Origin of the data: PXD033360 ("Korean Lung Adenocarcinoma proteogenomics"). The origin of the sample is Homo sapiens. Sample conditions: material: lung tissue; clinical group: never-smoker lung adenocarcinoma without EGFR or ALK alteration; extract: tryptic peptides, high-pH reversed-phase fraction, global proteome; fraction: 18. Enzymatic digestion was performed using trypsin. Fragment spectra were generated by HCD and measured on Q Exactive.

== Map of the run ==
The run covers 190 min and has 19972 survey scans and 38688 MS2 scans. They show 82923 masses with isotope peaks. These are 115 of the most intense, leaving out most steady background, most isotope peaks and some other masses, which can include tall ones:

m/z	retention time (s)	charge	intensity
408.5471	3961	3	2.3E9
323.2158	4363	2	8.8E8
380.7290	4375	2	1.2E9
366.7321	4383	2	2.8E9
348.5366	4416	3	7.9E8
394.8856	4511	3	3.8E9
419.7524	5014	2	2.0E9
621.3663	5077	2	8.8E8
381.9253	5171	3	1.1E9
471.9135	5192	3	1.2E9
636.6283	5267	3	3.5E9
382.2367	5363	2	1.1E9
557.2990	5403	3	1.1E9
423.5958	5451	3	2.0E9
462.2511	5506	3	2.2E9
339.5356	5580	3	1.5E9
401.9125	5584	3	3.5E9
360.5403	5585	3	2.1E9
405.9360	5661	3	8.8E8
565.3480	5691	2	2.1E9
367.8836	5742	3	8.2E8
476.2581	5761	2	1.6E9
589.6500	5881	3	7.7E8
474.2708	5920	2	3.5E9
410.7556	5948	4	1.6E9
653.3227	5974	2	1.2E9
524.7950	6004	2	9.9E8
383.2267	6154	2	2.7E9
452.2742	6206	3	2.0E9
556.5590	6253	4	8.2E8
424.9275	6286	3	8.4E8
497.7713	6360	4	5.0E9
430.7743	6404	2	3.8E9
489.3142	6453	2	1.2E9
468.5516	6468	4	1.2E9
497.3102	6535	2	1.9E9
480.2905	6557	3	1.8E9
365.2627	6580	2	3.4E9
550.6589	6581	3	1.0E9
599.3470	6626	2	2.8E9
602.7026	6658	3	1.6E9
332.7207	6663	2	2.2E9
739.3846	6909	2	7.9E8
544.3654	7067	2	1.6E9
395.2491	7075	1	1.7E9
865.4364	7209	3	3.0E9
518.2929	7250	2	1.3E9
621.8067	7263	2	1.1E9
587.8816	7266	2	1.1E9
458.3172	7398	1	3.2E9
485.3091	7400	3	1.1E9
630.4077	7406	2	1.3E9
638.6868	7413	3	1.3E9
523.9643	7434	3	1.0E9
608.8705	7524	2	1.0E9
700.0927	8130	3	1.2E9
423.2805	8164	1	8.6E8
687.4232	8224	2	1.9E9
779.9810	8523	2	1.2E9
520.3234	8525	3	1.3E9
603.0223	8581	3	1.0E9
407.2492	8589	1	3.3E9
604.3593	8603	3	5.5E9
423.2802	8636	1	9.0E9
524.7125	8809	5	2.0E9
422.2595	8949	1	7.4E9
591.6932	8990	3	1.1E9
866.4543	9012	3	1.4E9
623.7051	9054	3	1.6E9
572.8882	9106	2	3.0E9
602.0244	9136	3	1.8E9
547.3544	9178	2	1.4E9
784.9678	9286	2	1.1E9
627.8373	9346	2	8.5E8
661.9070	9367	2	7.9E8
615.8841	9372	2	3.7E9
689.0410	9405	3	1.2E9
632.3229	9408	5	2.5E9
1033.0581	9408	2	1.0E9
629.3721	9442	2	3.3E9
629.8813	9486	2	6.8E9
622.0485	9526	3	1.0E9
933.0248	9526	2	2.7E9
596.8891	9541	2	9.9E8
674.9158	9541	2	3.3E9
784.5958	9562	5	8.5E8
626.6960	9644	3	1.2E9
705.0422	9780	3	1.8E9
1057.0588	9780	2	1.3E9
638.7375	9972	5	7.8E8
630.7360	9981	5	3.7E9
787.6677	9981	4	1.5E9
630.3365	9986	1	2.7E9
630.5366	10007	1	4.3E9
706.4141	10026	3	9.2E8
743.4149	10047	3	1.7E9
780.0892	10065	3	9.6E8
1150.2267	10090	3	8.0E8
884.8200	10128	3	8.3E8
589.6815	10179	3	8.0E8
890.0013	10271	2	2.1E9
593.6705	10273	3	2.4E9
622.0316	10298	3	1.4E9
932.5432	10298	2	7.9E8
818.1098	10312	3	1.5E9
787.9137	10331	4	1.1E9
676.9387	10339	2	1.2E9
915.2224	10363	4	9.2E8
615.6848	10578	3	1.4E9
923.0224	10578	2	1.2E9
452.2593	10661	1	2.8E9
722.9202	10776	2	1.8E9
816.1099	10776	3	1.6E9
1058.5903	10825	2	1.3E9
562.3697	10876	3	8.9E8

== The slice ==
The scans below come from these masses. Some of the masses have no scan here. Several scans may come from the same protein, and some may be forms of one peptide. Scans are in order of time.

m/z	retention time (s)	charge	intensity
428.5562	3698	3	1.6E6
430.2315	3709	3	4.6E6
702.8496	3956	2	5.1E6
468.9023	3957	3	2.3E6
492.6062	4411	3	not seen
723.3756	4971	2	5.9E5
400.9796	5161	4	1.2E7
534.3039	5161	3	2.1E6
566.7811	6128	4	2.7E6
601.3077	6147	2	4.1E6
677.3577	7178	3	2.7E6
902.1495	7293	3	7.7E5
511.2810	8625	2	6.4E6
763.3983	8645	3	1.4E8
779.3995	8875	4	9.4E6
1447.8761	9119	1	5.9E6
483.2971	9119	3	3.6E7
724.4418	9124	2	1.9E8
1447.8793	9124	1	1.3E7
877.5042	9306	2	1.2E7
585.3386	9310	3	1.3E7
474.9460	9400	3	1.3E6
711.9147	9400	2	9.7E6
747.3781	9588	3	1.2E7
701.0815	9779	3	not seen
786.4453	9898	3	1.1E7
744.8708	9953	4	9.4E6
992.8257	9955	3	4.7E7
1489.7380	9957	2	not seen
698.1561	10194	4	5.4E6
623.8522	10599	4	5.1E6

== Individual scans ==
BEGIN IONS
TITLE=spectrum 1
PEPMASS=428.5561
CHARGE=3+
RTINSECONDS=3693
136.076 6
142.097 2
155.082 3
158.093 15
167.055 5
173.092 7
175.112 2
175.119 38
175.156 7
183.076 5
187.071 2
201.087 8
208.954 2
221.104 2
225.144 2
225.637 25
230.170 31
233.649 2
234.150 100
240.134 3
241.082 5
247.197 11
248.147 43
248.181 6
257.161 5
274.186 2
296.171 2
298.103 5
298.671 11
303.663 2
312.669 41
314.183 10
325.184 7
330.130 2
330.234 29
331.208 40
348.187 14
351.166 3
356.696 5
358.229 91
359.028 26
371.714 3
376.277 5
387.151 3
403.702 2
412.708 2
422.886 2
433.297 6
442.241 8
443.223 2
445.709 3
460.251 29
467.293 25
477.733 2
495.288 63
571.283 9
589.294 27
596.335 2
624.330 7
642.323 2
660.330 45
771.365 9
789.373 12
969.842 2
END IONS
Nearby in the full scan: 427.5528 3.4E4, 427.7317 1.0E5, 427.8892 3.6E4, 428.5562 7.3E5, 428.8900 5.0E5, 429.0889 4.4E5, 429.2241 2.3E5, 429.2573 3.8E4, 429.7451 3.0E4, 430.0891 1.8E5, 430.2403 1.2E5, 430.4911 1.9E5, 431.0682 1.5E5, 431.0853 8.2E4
Marked peaks:
mz,ion
175.119,y1
274.186,y2
331.208,y3
460.251,y4
589.294,y5
660.330,y6
789.373,y7
358.229,b1
495.288,b2
248.147,b2^2
624.330,b3
312.669,b3^2
348.187,b4^2
412.708,b5^2
158.093,y1-17
257.161,y2-17
314.183,y3-17
442.241,y4-18
443.223,y4-17
571.283,y5-18
642.323,y6-18
771.365,y7-18
303.663,b3-18^2
403.702,b5-18^2
330.234,a1
467.293,a2
596.335,a3
173.092,EA-28 internal
183.076,EA-18 internal
187.071,EG internal
201.087,EA internal
330.130,EAE internal
387.151,AEEG internal
230.170,tag ion
Plausible peptides:
1. [+229.1629]-QHEAEEGVR | confident, 99%

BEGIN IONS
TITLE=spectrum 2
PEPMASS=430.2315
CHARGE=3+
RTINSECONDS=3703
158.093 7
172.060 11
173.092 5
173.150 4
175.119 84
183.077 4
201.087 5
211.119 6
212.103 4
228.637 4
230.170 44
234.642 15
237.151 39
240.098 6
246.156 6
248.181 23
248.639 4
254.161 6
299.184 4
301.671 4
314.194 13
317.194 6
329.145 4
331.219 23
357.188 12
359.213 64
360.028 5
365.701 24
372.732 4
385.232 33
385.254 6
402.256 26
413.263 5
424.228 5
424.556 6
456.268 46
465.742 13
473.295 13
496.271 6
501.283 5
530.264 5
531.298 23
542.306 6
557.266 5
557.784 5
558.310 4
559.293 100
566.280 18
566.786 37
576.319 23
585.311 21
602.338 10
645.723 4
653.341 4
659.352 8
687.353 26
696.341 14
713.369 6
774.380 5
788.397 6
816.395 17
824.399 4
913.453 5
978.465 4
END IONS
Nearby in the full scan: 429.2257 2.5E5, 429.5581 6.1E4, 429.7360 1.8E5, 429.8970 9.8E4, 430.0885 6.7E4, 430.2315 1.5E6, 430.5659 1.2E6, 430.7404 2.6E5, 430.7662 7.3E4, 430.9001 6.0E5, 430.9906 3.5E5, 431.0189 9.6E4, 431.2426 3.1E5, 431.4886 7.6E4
Marked peaks:
mz,ion
175.119,y1
331.219,y2
402.256,y3
473.295,y4
237.151,y4^2
602.338,y5
301.671,y5^2
365.701,y6^2
465.742,y8^2
359.213,b1
559.293,b3
687.353,b4
816.395,b5
557.784,b8^2
158.093,y1-17
314.194,y2-17
385.232,y3-17
456.268,y4-17
228.637,y4-17^2
585.311,y5-17
713.369,y6-17
357.188,y6-17^2
913.453,y8-17
531.298,a3
659.352,a4
788.397,a5
424.228,prec-18^3
424.556,prec-17^3
173.092,AE-28 internal
183.077,AE-18 internal
201.087,AE internal
299.184,AAR internal
329.145,AEQ internal
230.170,tag ion
Plausible peptides:
1. [+229.1629]-EAEQEAARR | confident, 99%

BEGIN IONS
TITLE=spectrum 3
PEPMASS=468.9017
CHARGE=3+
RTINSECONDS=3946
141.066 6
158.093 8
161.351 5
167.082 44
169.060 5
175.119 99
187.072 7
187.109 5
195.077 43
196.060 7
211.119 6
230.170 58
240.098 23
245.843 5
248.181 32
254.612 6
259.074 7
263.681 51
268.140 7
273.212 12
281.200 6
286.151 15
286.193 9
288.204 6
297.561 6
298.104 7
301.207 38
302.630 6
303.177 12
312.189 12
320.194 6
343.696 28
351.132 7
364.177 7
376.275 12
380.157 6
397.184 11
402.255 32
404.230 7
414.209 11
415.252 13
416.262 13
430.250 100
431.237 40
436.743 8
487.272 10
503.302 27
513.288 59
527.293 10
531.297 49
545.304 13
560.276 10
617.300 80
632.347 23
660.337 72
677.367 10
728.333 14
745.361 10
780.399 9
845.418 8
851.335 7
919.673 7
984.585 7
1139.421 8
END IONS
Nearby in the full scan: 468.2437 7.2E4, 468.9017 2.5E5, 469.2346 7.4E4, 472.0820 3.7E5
Marked peaks:
mz,ion
175.119,y1
303.177,y2
431.237,y3
560.276,y4
617.300,y5
745.361,y6
301.207,b1
430.250,b2
531.297,b3
660.337,b4
845.418,b6
158.093,y1-17
286.151,y2-17
414.209,y3-17
728.333,y6-17
364.177,y6-18^2
513.288,b3-18
273.212,a1
402.255,a2
503.302,a3
632.347,a4
169.060,GE-18 internal
187.072,GE internal
230.170,tag ion
Plausible peptides:
1. [+229.1629]-AETEQGEQQR | confident, 99%

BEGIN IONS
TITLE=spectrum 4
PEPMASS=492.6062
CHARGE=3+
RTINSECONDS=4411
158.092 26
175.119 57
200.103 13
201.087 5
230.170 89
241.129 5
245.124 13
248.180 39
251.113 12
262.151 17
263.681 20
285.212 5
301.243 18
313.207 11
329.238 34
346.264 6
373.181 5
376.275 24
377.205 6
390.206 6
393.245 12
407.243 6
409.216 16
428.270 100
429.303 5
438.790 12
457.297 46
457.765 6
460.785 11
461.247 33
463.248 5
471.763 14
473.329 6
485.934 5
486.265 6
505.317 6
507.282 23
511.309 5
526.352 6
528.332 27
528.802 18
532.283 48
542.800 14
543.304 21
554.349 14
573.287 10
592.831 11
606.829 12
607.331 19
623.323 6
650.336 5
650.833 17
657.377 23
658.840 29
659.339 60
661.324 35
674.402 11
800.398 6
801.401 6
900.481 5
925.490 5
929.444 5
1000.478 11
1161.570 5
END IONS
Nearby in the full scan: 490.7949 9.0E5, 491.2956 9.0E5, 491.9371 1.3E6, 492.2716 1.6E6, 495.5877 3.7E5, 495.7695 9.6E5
Marked peaks:
mz,ion
175.119,y1
262.151,y2
390.206,y3
461.247,y4
532.283,y5
661.324,y6
409.216,y7^2
573.287,y10^2
329.238,b1
457.297,b2
528.332,b3
657.377,b4
407.243,b5^2
471.763,b6^2
507.282,b7^2
542.800,b8^2
606.829,b9^2
158.092,y1-17
245.124,y2-17
373.181,y3-17
800.398,y7-17
929.444,y8-17
1000.478,y9-17
511.309,b3-17
925.490,b6-17
463.248,b6-17^2
301.243,a1
429.303,a2
485.934,prec-18^3
486.265,prec-17^3
200.103,QA internal
201.087,AE internal
230.170,tag ion
543.304,b8^2+i
607.331,b9^2+i
801.401,y7-17+i
Plausible peptides:
1. [+229.1629]-VQAEREAAQSR with an M+2 precursor | confident, 99%

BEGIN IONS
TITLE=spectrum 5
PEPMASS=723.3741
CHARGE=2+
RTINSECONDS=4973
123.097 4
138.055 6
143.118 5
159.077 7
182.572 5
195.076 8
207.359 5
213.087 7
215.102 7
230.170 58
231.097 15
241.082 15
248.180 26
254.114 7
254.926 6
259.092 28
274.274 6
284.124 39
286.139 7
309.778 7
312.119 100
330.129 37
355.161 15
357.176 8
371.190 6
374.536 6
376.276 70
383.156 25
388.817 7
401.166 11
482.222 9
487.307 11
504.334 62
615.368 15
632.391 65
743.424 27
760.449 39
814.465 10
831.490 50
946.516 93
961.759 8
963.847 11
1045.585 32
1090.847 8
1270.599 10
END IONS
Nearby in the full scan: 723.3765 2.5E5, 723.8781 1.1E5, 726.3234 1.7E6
Marked peaks:
mz,ion
376.276,y1
504.334,y2
632.391,y3
760.449,y4
831.490,y5
946.516,y6
1045.585,y7
259.092,b2
330.129,b3
401.166,b4
487.307,y2-17
615.368,y3-17
743.424,y4-17
814.465,y5-17
241.082,b2-18
312.119,b3-18
383.156,b4-18
482.222,b5-18
231.097,a2
215.102,VD internal
286.139,AVD internal
357.176,AAVD internal
371.190,EAAV internal
230.170,tag ion
Plausible peptides:
1. EEAAVDAQQQK[+229.1629] | confident, 99%

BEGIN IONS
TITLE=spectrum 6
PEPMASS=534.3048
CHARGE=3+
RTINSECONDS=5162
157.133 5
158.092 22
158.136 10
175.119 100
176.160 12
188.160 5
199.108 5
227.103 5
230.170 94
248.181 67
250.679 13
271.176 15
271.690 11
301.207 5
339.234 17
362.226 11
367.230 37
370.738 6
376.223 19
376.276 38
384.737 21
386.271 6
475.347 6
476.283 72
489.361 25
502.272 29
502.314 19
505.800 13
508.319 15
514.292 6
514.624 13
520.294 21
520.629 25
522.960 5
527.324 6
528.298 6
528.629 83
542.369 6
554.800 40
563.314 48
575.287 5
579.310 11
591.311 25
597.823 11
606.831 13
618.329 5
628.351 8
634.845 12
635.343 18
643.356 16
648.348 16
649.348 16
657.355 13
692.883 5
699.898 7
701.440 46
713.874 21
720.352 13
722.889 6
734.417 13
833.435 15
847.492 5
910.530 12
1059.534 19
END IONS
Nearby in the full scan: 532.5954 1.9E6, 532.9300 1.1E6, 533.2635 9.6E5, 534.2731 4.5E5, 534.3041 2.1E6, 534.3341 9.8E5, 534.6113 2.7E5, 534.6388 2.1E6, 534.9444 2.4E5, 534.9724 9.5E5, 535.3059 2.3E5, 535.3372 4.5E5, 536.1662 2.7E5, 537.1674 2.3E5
Marked peaks:
mz,ion
175.119,y1
476.283,y4
591.311,y5
720.352,y6
833.435,y7
1059.534,y9
386.271,b1
542.369,b2
271.690,b2^2
384.737,b4^2
505.800,b6^2
563.314,b7^2
606.831,b8^2
657.355,b9^2
158.092,y1-17
271.176,y2-17
376.223,b4-17^2
554.800,b7-17^2
597.823,b8-18^2
648.348,b9-18^2
528.298,prec-18^3
528.629,prec-17^3
199.108,PE-28 internal
227.103,PE internal
230.170,tag ion
Plausible peptides:
1. [+229.1629]-RRPELEDSTLR | confident, 99%

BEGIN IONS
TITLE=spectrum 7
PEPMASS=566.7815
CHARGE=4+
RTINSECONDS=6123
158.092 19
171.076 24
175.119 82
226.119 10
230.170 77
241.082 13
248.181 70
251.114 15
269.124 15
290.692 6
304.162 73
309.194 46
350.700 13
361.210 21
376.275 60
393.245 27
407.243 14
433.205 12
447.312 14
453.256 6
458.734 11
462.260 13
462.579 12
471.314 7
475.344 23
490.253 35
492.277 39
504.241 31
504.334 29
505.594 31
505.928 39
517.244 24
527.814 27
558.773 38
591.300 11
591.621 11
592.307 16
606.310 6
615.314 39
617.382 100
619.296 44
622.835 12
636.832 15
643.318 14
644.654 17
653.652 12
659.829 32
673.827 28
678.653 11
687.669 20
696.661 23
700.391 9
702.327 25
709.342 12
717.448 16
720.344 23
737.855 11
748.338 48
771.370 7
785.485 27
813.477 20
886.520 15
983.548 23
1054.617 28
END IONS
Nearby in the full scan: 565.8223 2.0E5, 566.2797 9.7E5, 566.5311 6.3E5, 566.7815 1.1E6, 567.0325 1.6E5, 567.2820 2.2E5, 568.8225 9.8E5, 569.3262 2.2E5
Marked peaks:
mz,ion
175.119,y1
304.162,y2
433.205,y3
504.241,y4
458.734,y7^2
558.773,y9^2
615.314,y10^2
462.579,y11^3
505.594,y12^3
591.621,y14^3
361.210,b1
490.253,b2
619.296,b3
748.338,b4
517.244,b6^2
673.827,b9^2
737.855,b10^2
653.652,b14^3
696.661,b15^3
158.092,y1-17
643.318,y5-17
771.370,y6-17
606.310,y10-18^2
462.260,a2
591.300,a3
720.344,a4
230.170,tag ion
505.928,y12^3+i
592.307,a3+i
Plausible peptides:
1. [+229.1629]-MEEEERLAEQQRAEER with an M+2 precursor | confident, 99%

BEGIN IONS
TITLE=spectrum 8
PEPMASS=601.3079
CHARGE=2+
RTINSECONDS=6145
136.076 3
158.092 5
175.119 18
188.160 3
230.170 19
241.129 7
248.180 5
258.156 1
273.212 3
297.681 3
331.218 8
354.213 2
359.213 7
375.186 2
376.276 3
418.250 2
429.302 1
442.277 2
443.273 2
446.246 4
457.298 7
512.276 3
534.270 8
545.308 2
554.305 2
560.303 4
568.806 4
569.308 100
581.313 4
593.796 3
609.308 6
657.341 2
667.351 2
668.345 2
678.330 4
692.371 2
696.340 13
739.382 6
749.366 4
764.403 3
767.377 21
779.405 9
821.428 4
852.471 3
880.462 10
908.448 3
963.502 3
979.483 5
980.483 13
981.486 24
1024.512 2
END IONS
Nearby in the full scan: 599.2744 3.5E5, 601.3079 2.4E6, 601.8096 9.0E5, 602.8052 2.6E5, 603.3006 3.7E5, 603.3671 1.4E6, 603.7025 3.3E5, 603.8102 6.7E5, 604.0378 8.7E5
Marked peaks:
mz,ion
175.119,y1
359.213,b1
446.246,b2
609.308,b3
696.340,b4
767.377,b5
880.462,b6
158.092,y1-17
258.156,y2-64
442.277,y4-64
692.371,y6-64
779.405,y7-64
678.330,b4-18
749.366,b5-18
963.502,b7-64
331.218,a1
418.250,a2
581.313,a3
668.345,a4
739.382,a5
852.471,a6
569.308,prec-64^2
136.076,immonium Y
230.170,tag ion
Plausible peptides:
1. [+229.1629]-ESYSALM[+15.9949]R | confident, 99%

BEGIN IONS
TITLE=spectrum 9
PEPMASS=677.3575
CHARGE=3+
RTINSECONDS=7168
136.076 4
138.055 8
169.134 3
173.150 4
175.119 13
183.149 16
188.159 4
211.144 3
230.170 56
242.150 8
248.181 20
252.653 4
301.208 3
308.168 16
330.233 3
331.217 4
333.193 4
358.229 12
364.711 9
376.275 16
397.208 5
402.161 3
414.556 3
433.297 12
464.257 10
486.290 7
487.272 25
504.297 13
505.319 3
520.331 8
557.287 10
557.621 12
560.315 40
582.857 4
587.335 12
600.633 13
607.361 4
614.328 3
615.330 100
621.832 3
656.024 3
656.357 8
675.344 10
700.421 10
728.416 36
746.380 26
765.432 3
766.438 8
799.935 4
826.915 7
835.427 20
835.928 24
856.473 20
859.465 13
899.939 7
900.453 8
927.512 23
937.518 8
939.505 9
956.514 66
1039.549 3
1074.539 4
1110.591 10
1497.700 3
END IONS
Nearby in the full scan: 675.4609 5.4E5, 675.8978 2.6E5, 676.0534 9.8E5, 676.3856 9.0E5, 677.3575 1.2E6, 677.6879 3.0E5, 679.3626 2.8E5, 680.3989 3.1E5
Marked peaks:
mz,ion
175.119,y1
560.315,y5
675.344,y6
746.380,y7
859.465,y8
956.514,y9
358.229,b1
487.272,b2
615.330,b3
728.416,b4
856.473,b5
927.512,b6
1074.539,b7
1039.549,y10-64
1110.591,y11-64
330.233,a1
587.335,a3
700.421,a4
656.024,prec-64^3
183.149,PL-28 internal
211.144,PL internal
242.150,QI internal
397.208,PLAD internal
402.161,ADSQ internal
230.170,tag ion
Plausible peptides:
1. [+229.1629]-QEQIQAM[+15.9949]PLADSQAVR | confident, 99%

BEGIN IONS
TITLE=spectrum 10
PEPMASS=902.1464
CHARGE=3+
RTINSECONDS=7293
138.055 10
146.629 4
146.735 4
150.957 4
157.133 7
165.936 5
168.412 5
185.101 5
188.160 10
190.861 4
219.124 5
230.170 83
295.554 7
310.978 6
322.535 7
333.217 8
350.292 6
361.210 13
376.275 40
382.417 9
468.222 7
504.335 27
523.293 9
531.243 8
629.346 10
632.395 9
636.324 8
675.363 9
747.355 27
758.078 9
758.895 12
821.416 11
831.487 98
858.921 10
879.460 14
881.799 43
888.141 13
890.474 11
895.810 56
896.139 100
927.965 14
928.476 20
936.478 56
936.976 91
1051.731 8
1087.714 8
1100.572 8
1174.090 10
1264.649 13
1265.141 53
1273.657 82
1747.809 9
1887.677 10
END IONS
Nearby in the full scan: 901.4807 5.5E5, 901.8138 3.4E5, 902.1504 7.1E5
Marked peaks:
mz,ion
376.275,y1
504.335,y2
632.395,y3
831.487,y5
523.293,y7^2
361.210,b1
747.355,b4
629.346,b8^2
936.478,b14^2
928.476,b6-17
927.965,b14-17^2
333.217,a1
895.810,prec-17^3
230.170,tag ion
896.139,prec-17^3+i
936.976,b14^2+i
Plausible peptides:
1. [+229.1629]-MQEEVVRREEAAVDAQQQK[+229.1629] with an M+2 precursor | confident, 99%

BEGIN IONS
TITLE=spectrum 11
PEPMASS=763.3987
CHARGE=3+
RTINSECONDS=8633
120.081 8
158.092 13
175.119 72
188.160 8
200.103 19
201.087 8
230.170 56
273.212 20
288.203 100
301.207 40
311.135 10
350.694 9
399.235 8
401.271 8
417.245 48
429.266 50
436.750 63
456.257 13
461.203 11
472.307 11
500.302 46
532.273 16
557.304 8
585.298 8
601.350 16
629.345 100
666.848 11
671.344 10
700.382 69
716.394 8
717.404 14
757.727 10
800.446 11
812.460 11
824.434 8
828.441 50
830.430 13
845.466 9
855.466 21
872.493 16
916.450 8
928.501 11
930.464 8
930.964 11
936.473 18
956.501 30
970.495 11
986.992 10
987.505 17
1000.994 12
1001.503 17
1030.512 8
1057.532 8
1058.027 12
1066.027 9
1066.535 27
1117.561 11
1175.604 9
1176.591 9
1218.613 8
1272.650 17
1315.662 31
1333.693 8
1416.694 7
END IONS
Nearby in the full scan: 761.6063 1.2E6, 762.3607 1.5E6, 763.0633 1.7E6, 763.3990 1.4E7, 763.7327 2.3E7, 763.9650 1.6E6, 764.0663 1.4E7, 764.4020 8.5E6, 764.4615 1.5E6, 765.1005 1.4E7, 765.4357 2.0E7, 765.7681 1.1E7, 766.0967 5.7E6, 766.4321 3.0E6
Marked peaks:
mz,ion
175.119,y1
288.203,y2
417.245,y3
532.273,y4
872.493,y7
436.750,y7^2
666.848,y11^2
830.430,y14^2
930.464,y16^2
301.207,b1
429.266,b2
500.302,b3
629.345,b4
700.382,b5
828.441,b6
956.501,b7
1416.694,b11
936.473,b15^2
1000.994,b16^2
1057.532,b17^2
158.092,y1-17
399.235,y3-18
671.344,y5-17
855.466,y7-17
970.495,y8-17
1117.561,y9-17
1218.613,y10-17
1315.662,y11-17
273.212,a1
401.271,a2
472.307,a3
601.350,a4
800.446,a6
928.501,a7
757.727,prec-17^3
200.103,QA internal
201.087,AE internal
456.257,DALR internal
461.203,PTFD internal
120.081,immonium F
230.170,tag ion
930.964,y16^2+i
1001.503,b16^2+i
1058.027,b17^2+i
Plausible peptides:
1. [+229.1629]-AQAEAQQPTFDALRDELR | confident, 99%

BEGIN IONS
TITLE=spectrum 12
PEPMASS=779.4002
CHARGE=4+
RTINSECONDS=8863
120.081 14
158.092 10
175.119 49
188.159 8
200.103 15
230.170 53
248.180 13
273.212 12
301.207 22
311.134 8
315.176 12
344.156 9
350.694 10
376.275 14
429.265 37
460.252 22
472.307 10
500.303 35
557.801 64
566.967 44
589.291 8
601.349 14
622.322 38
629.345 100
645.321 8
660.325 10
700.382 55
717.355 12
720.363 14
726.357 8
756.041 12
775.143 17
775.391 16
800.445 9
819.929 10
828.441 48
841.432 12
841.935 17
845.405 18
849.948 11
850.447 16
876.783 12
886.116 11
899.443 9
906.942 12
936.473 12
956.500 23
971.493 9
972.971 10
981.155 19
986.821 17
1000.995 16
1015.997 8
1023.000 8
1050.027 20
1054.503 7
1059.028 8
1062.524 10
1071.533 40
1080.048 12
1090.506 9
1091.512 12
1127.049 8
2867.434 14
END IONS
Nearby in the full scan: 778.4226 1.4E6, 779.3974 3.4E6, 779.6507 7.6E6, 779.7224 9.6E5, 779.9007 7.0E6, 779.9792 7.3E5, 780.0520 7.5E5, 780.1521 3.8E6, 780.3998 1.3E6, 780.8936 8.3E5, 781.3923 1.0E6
Relative to scan 11, the neutral mass is about 826.40 Da heavier. Shared peaks include that scan's b3, b4, b5, b6, b7, b15^2, b16^2 and y1. Shifted by that mass, divided by the ion's charge: that scan's y7^2 to 849.948 (y15^2 here), y11^2 to 1080.048 (y19^2 here).
Marked peaks:
mz,ion
175.119,y1
460.252,y4
589.291,y5
717.355,y6
845.405,y8
557.801,y10^2
622.322,y11^2
849.948,y15^2
566.967,y15^3
1080.048,y19^2
720.363,y19^3
301.207,b1
429.265,b2
500.303,b3
629.345,b4
700.382,b5
828.441,b6
956.500,b7
936.473,b15^2
1000.995,b16^2
158.092,y1-17
344.156,y3-17
841.432,y15-17^2
1023.000,y18-17^2
1071.533,y19-17^2
273.212,a1
472.307,a3
601.349,a4
800.445,a6
775.143,prec-17^4
200.103,QA internal
645.321,PTFDAL internal
120.081,immonium F
230.170,tag ion
775.391,prec-17^4+i
841.935,y15-17^2+i
850.447,y15^2+i
Plausible peptides:
1. [+229.1629]-AQAEAQQPTFDALRDELRGAQEVGER | confident, 99%

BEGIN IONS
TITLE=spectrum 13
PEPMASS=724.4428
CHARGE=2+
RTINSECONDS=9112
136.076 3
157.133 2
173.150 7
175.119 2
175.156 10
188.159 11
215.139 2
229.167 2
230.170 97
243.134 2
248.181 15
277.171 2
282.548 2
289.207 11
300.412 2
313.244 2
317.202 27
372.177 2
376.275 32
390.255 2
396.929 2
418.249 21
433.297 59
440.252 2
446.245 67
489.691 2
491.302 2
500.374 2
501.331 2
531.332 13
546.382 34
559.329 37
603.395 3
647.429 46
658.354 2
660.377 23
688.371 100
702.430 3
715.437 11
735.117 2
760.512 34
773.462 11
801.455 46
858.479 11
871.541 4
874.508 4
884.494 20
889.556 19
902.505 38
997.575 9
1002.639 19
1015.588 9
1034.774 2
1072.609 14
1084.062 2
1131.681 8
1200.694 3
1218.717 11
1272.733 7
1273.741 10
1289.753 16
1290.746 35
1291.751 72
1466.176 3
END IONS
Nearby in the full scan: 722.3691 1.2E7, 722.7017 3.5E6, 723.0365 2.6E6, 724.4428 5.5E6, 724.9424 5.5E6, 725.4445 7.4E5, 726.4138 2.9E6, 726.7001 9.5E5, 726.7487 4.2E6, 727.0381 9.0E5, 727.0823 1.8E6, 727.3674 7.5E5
Marked peaks:
mz,ion
376.275,y1
433.297,y2
546.382,y3
647.429,y4
760.512,y5
889.556,y6
1002.639,y7
1131.681,y8
317.202,b1
446.245,b2
559.329,b3
688.371,b4
801.455,b5
902.505,b6
1015.588,b7
1072.609,b8
871.541,y6-18
884.494,b6-18
997.575,b7-18
289.207,a1
418.249,a2
531.332,a3
660.377,a4
773.462,a5
874.508,a6
715.437,prec-18^2
215.139,LT internal
243.134,EL internal
372.177,ELE internal
230.170,tag ion
Plausible peptides:
1. [+229.1629]-SELELTLGK[+229.1629] | confident, 99%

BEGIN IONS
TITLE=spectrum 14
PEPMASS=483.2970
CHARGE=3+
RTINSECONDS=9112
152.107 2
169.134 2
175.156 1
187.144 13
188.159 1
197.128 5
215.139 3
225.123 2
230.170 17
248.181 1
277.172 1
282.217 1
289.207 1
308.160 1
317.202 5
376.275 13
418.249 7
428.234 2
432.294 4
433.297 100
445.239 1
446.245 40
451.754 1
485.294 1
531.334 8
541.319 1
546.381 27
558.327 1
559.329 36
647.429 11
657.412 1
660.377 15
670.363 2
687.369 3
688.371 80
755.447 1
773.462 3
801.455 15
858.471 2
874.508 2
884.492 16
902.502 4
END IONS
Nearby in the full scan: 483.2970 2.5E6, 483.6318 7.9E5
Same neutral mass as scan 13, at another charge and at about the same time. Recurring here: that scan's b3, b4, b5, b6, y1, y2, y3 and y4.
Marked peaks:
mz,ion
376.275,y1
433.297,y2
546.381,y3
647.429,y4
317.202,b1
446.245,b2
559.329,b3
688.371,b4
801.455,b5
902.502,b6
428.234,b2-18
541.319,b3-18
670.363,b4-18
884.492,b6-18
289.207,a1
418.249,a2
531.334,a3
660.377,a4
773.462,a5
874.508,a6
187.144,LT-28 internal
197.128,LT-18 internal
215.139,LT internal
230.170,tag ion
Plausible peptides:
1. [+229.1629]-SELELTLGK[+229.1629] | confident, 99%

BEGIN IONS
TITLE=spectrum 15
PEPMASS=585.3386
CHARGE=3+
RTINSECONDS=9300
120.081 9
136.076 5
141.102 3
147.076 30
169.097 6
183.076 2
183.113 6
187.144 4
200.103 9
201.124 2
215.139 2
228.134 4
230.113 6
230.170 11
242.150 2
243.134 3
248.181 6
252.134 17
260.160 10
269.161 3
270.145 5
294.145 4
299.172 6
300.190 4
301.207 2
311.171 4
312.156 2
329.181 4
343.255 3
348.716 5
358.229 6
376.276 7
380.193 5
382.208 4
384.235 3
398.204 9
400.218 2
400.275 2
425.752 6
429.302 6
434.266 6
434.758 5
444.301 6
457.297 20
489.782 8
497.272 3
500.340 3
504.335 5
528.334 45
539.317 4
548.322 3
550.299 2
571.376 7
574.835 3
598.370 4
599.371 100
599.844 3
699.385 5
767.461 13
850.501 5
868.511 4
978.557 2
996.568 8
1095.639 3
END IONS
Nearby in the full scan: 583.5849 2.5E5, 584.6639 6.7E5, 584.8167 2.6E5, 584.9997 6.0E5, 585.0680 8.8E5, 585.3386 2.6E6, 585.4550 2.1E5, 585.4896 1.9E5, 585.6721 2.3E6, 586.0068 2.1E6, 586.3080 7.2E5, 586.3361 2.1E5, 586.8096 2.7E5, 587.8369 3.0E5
Marked peaks:
mz,ion
147.076,y1
260.160,y2
301.207,b1
358.229,b2
457.297,b3
528.334,b4
599.371,b5
767.461,b7
868.511,b8
996.568,b9
1095.639,b10
242.150,y2-18
243.134,y2-17
850.501,b8-18
978.557,b9-18
429.302,a3
500.340,a4
571.376,a5
141.102,AP-28 internal
169.097,AP internal
183.113,VT-18 internal
187.144,TL-28 internal
200.103,AQ internal
201.124,VT internal
215.139,TL internal
228.134,QV internal
230.113,TQ internal
252.134,PAT-18 internal
270.145,PAT internal
299.172,QVA internal
311.171,AAPA internal
329.181,TQV internal
398.204,PATQ internal
400.218,ATQV internal
497.272,PATQV internal
230.170,tag ion
Plausible peptides:
1. [+229.1629]-AGVAAPATQVAQVTLQ | confident, 99%

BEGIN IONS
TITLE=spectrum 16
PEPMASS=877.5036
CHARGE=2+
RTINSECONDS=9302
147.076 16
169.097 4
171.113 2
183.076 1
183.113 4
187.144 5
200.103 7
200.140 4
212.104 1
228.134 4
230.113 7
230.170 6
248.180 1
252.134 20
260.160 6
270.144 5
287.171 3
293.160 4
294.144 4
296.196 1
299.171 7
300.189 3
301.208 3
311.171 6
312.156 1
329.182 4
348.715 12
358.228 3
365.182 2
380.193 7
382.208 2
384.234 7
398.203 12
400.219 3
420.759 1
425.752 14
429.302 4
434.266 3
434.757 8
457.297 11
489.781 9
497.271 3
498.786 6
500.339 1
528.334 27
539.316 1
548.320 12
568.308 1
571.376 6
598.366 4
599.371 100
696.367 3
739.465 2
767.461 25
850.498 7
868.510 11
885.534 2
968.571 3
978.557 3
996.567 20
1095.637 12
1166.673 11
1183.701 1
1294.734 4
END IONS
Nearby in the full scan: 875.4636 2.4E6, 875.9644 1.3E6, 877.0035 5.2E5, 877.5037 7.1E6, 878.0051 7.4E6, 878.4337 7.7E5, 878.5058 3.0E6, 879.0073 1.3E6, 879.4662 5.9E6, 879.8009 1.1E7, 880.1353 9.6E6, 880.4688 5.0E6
Same neutral mass as scan 15, at another charge and at about the same time. Shared peaks include scan 15's b4, b5, b7, b8, b9, b10, y1 and y2.
Marked peaks:
mz,ion
147.076,y1
260.160,y2
301.208,b1
358.228,b2
457.297,b3
528.334,b4
599.371,b5
767.461,b7
868.510,b8
996.567,b9
1095.637,b10
1166.673,b11
1294.734,b12
850.498,b8-18
978.557,b9-18
429.302,a3
500.339,a4
571.376,a5
739.465,a7
968.571,a9
169.097,AP internal
171.113,VA internal
200.103,AQ internal
200.140,QV-28 internal
212.104,TQ-18 internal
228.134,QV internal
230.113,TQ internal
252.134,PAT-18 internal
270.144,PAT internal
299.171,QVA internal
311.171,AAPA internal
329.182,TQV internal
398.203,PATQ internal
400.219,ATQV internal
497.271,PATQV internal
568.308,PATQVA internal
230.170,tag ion
Plausible peptides:
1. [+229.1629]-AGVAAPATQVAQVTLQ | confident, 99%

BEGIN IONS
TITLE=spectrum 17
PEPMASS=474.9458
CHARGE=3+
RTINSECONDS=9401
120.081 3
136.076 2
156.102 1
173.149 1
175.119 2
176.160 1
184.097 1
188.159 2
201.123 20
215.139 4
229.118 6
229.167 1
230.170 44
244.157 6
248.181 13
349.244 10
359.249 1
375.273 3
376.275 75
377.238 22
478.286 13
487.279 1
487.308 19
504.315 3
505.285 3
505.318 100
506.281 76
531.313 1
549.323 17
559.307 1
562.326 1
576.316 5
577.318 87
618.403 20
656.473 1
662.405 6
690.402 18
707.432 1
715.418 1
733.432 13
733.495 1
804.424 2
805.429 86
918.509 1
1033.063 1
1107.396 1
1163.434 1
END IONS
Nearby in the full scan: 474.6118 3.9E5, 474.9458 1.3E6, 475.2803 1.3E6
Marked peaks:
mz,ion
376.275,y1
505.318,y2
618.403,y3
733.432,y4
377.238,b1
506.281,b2
577.318,b3
690.402,b4
805.429,b5
918.509,b6
359.249,y1-17
487.308,y2-18
244.157,y2-18^2
715.418,y4-18
559.307,b3-18
349.244,a1
478.286,a2
549.323,a3
662.405,a4
201.123,LD-28 internal
229.118,LD internal
120.081,immonium F
230.170,tag ion
Plausible peptides:
1. [+229.1629]-FEALDIEK[+229.1629] | confident, 99%

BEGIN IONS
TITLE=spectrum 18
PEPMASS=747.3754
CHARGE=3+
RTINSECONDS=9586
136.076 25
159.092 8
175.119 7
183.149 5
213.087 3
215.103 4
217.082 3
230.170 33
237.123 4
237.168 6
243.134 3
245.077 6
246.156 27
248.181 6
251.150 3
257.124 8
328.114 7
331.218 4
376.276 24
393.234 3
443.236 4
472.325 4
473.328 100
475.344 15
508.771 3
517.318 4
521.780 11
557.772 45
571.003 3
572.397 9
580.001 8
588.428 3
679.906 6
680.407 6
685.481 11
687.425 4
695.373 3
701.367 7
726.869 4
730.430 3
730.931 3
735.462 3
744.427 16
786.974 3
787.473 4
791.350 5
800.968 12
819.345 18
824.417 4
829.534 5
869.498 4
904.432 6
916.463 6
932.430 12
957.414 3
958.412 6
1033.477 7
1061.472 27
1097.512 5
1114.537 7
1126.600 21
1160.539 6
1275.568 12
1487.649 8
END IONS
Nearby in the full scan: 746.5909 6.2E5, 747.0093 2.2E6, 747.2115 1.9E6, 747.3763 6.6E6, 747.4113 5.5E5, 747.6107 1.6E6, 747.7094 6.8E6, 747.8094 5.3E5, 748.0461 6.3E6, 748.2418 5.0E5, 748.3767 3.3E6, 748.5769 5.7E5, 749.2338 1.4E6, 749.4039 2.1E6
Marked peaks:
mz,ion
175.119,y1
246.156,y2
916.463,y8
1126.600,y10
393.234,b1
1114.537,b7
557.772,b7^2
726.869,b11^2
695.373,b3-17
824.417,b4-17
1097.512,b7-17
136.076,immonium Y
159.092,immonium W
230.170,tag ion
Plausible peptides:
1. [+229.1629]-YYRESADPLGAWLQDAR | probable, 90%

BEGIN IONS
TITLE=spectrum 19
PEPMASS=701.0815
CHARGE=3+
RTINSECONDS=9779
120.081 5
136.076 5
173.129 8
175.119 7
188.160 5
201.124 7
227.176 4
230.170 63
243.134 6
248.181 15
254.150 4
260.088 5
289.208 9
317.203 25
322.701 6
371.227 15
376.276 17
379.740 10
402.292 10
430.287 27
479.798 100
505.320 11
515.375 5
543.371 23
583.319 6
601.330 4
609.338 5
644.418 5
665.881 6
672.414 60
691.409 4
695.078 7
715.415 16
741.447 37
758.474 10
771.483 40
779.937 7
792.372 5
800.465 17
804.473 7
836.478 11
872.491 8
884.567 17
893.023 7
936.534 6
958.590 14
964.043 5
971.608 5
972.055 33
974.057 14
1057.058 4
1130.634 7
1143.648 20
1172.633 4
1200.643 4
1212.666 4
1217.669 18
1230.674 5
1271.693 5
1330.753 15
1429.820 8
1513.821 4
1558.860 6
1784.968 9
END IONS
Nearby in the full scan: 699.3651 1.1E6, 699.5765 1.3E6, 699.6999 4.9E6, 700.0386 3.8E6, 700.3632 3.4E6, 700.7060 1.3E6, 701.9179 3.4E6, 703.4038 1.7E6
Marked peaks:
mz,ion
376.276,y1
505.320,y2
758.474,y4
379.740,y4^2
958.590,y6
479.798,y6^2
1130.634,y8
1217.669,y9
609.338,y9^2
1330.753,y10
665.881,y10^2
1429.820,y11
715.415,y11^2
1558.860,y12
779.937,y12^2
836.478,y13^2
893.023,y14^2
317.203,b1
430.287,b2
543.371,b3
672.414,b4
771.483,b5
884.567,b6
1143.648,b9
1230.674,b10
322.701,y3-17^2
741.447,y4-17
371.227,y4-17^2
1200.643,y9-17
1212.666,b10-18
289.208,a1
402.292,a2
515.375,a3
644.418,a4
695.078,prec-18^3
173.129,LS-28 internal
201.124,LS internal
227.176,LL internal
243.134,LE internal
260.088,SGD internal
230.170,tag ion
Plausible peptides:
1. [+229.1629]-SLLEVLSGDSLPREK[+229.1629] | confident, 99%

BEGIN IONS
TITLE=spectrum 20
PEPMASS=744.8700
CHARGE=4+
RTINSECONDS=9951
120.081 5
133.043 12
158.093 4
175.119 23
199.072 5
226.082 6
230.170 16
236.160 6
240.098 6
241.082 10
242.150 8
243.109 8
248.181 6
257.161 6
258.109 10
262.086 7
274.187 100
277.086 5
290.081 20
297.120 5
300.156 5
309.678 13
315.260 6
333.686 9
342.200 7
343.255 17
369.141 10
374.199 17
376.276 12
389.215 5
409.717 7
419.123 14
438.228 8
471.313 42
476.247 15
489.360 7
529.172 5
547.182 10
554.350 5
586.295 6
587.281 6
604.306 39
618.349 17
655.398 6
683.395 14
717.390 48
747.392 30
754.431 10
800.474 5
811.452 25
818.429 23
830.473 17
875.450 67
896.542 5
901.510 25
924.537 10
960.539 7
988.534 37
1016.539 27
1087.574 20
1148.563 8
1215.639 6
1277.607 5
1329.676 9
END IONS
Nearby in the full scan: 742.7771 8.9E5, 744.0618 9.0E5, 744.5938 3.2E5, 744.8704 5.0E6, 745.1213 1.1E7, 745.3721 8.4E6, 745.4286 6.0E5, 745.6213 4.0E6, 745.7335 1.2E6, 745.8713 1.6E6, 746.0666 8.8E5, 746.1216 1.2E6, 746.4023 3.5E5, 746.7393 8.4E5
Marked peaks:
mz,ion
175.119,y1
274.187,y2
389.215,y3
476.247,y4
604.306,y5
717.390,y6
830.473,y7
901.510,y8
1016.539,y9
1087.574,y10
1215.639,y11
1329.676,y12
343.255,b1
471.313,b2
618.349,b3
747.392,b4
818.429,b5
875.450,b6
988.534,b7
1148.563,b8
1277.607,b9
158.093,y1-17
257.161,y2-17
586.295,y5-18
587.281,y5-17
554.350,b3-64
683.395,b4-64
754.431,b5-64
811.452,b6-64
924.537,b7-64
315.260,a1
960.539,a7
240.098,EQ-18 internal
242.150,QL internal
243.109,NQ internal
258.109,EQ internal
262.086,C[+57.0215]E-28 internal
277.086,M[+15.9949]E internal
290.081,C[+57.0215]E internal
300.156,DAL internal
419.123,C[+57.0215]EE internal
547.182,C[+57.0215]EEQ internal
133.043,immonium C(cam)
230.170,tag ion
Plausible peptides:
1. [+229.1629]-LQM[+15.9949]EAGLC[+57.0215]EEQLNQADALLQSDVR | confident, 99%

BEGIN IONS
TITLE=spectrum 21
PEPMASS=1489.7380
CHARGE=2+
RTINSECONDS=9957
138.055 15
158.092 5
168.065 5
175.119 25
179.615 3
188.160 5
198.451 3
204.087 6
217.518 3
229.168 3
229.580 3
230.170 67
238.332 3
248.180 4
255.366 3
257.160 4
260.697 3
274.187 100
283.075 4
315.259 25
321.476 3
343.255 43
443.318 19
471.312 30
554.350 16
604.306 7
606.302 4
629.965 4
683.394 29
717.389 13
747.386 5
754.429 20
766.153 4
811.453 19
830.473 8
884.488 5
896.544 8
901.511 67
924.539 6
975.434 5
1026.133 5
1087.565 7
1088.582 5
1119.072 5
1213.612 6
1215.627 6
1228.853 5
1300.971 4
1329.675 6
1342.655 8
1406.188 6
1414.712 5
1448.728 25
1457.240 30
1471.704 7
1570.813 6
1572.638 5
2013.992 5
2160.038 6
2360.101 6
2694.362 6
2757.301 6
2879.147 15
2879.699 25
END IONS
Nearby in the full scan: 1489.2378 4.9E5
Marked peaks:
mz,ion
175.119,y1
274.187,y2
604.306,y5
717.389,y6
830.473,y7
901.511,y8
1087.565,y10
1215.627,y11
1329.675,y12
1570.813,y14
343.255,b1
471.312,b2
747.386,b4
158.092,y1-17
257.160,y2-17
884.488,y8-17
554.350,b3-64
683.394,b4-64
754.429,b5-64
811.453,b6-64
924.539,b7-64
1213.612,b9-64
1342.655,b10-64
315.259,a1
443.318,a2
230.170,tag ion
Plausible peptides:
1. [+229.1629]-LQM[+15.9949]EAGLC[+57.0215]EEQLNQADALLQSDVR with an M+2 precursor | confident, 99%

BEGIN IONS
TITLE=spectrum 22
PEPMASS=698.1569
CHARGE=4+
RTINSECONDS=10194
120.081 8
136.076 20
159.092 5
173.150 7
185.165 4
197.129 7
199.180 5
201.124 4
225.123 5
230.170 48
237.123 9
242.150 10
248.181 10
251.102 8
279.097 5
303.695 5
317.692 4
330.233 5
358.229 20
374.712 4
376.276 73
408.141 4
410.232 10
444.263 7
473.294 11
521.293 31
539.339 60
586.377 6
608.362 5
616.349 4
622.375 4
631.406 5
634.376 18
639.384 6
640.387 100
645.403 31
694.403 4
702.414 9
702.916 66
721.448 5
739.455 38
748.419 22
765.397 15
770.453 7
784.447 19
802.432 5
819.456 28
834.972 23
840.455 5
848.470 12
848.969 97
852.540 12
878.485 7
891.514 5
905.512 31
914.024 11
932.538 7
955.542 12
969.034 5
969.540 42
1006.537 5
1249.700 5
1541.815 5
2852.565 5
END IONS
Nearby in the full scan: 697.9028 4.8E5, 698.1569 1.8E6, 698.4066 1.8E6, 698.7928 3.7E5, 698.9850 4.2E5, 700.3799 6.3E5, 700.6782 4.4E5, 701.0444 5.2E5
Marked peaks:
mz,ion
376.276,y1
539.339,y2
640.387,y3
739.455,y4
852.540,y5
358.229,b1
521.293,b2
634.376,b3
748.419,b4
819.456,b5
932.538,b6
645.403,b7^2
702.916,b8^2
784.447,b9^2
848.969,b10^2
905.512,b11^2
969.540,b12^2
622.375,y3-18
721.448,y4-18
802.432,b5-17
694.403,b8-17^2
840.455,b10-17^2
330.233,a1
201.124,VT internal
242.150,LQ internal
251.102,DY-28 internal
279.097,DY internal
408.141,DYE internal
473.294,K[+229.1629]D internal
586.377,IK[+229.1629]D internal
765.397,K[+229.1629]DYE internal
136.076,immonium Y
230.170,tag ion
Plausible peptides:
1. [+229.1629]-QYINAIK[+229.1629]DYELQLVTYK[+229.1629] | confident, 99%

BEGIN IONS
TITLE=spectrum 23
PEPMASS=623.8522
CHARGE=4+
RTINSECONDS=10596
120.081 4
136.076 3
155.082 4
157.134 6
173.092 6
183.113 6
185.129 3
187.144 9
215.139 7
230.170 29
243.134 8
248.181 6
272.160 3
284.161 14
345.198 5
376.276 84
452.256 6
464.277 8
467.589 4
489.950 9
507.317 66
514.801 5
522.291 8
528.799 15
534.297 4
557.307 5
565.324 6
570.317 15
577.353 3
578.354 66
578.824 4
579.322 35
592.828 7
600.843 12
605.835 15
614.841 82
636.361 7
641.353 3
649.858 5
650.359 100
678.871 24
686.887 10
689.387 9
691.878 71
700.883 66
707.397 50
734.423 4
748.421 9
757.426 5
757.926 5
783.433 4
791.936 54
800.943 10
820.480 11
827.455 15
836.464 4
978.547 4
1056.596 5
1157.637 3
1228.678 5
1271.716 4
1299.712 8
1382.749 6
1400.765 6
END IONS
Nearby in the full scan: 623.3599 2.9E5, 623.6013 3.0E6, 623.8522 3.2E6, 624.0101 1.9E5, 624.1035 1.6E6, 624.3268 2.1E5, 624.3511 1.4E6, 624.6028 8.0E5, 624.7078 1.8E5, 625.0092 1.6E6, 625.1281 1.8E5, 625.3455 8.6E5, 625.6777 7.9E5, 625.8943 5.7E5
Marked peaks:
mz,ion
376.276,y1
507.317,y2
578.354,y3
707.397,y4
820.480,y5
978.547,y7
345.198,b1
464.277,b6^2
1056.596,b7
528.799,b7^2
1157.637,b8
579.322,b8^2
1228.678,b9
614.841,b9^2
1299.712,b10
650.359,b10^2
1400.765,b11
700.883,b11^2
757.426,b12^2
800.943,b13^2
836.464,b14^2
689.387,y4-18
570.317,b8-18^2
605.835,b9-18^2
641.353,b10-18^2
1382.749,b11-18
691.878,b11-18^2
748.421,b12-18^2
791.936,b13-18^2
827.455,b14-18^2
1271.716,a10
155.082,TA-18 internal
157.134,LA-28 internal
173.092,TA internal
185.129,LA internal
187.144,TI-28 internal
215.139,TI internal
243.134,IE internal
272.160,ISA internal
230.170,tag ion
757.926,b12^2+i
Plausible peptides:
1. [+229.1629]-DRLLAEETAATISAIEAMK[+229.1629] with an M+1 precursor | confident, 99%

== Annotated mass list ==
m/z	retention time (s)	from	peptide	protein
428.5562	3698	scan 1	[+229.1629]-QHEAEEGVR	PLEC
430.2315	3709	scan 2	[+229.1629]-EAEQEAARR	PLEC
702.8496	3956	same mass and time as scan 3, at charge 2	[+229.1629]-AETEQGEQQR	PLEC
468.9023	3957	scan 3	[+229.1629]-AETEQGEQQR	PLEC
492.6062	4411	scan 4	[+229.1629]-VQAEREAAQSR with an M+2 precursor	PLEC
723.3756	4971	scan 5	EEAAVDAQQQK[+229.1629]	PLEC
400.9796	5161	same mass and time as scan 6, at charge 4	[+229.1629]-RRPELEDSTLR	PLEC
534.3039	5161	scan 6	[+229.1629]-RRPELEDSTLR	PLEC
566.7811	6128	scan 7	[+229.1629]-MEEEERLAEQQRAEER with an M+2 precursor	PLEC
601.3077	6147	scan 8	[+229.1629]-ESYSALM[+15.9949]R	PLEC
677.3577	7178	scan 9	[+229.1629]-QEQIQAM[+15.9949]PLADSQAVR	PLEC
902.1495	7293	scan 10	[+229.1629]-MQEEVVRREEAAVDAQQQK[+229.1629] with an M+2 precursor	PLEC
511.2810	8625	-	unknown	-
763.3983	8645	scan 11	[+229.1629]-AQAEAQQPTFDALRDELR	PLEC
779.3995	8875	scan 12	[+229.1629]-AQAEAQQPTFDALRDELRGAQEVGER	PLEC
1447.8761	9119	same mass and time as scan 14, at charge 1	[+229.1629]-SELELTLGK[+229.1629]	PLEC
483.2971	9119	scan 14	[+229.1629]-SELELTLGK[+229.1629]	PLEC
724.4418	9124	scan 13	[+229.1629]-SELELTLGK[+229.1629]	PLEC
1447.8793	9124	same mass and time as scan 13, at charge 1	[+229.1629]-SELELTLGK[+229.1629]	PLEC
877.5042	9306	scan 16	[+229.1629]-AGVAAPATQVAQVTLQ	PLEC
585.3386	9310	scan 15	[+229.1629]-AGVAAPATQVAQVTLQ	PLEC
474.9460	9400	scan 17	[+229.1629]-FEALDIEK[+229.1629]	MPRIP
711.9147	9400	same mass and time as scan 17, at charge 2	[+229.1629]-FEALDIEK[+229.1629]	MPRIP
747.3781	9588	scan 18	[+229.1629]-YYRESADPLGAWLQDAR	PLEC
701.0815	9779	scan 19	[+229.1629]-SLLEVLSGDSLPREK[+229.1629]	PLEC
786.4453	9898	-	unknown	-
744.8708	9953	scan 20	[+229.1629]-LQM[+15.9949]EAGLC[+57.0215]EEQLNQADALLQSDVR	PLEC
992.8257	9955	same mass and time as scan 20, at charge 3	[+229.1629]-LQM[+15.9949]EAGLC[+57.0215]EEQLNQADALLQSDVR	PLEC
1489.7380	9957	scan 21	[+229.1629]-LQM[+15.9949]EAGLC[+57.0215]EEQLNQADALLQSDVR with an M+2 precursor	PLEC
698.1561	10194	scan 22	[+229.1629]-QYINAIK[+229.1629]DYELQLVTYK[+229.1629]	PLEC
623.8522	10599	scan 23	[+229.1629]-DRLLAEETAATISAIEAMK[+229.1629] with an M+1 precursor	MPRIP

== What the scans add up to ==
- Scans 1, 2, 3, 4, 5, 6, 7, 8, 9, 10, 11, 12, 13, 14, 15, 16, 18, 19, 20, 21 and 22: 18 peptides of Plectin (PLEC, Q15149). These scans cover residues 215-229, 538-561, 631-646, 650-660, 793-800, 1202-1210, 1274-1299, 1348-1364, 1367-1382, 1411-1427, 1481-1496, 1534-1552, 1857-1866, 2235-2245, 2278-2286 and 2696-2704 of its 4684 residues.
- Scans 17 and 23: 2 peptides of Myosin phosphatase Rho-interacting protein (MPRIP, Q6WCQ1). These scans cover residues 307-314 and 758-776 of its 1025 residues.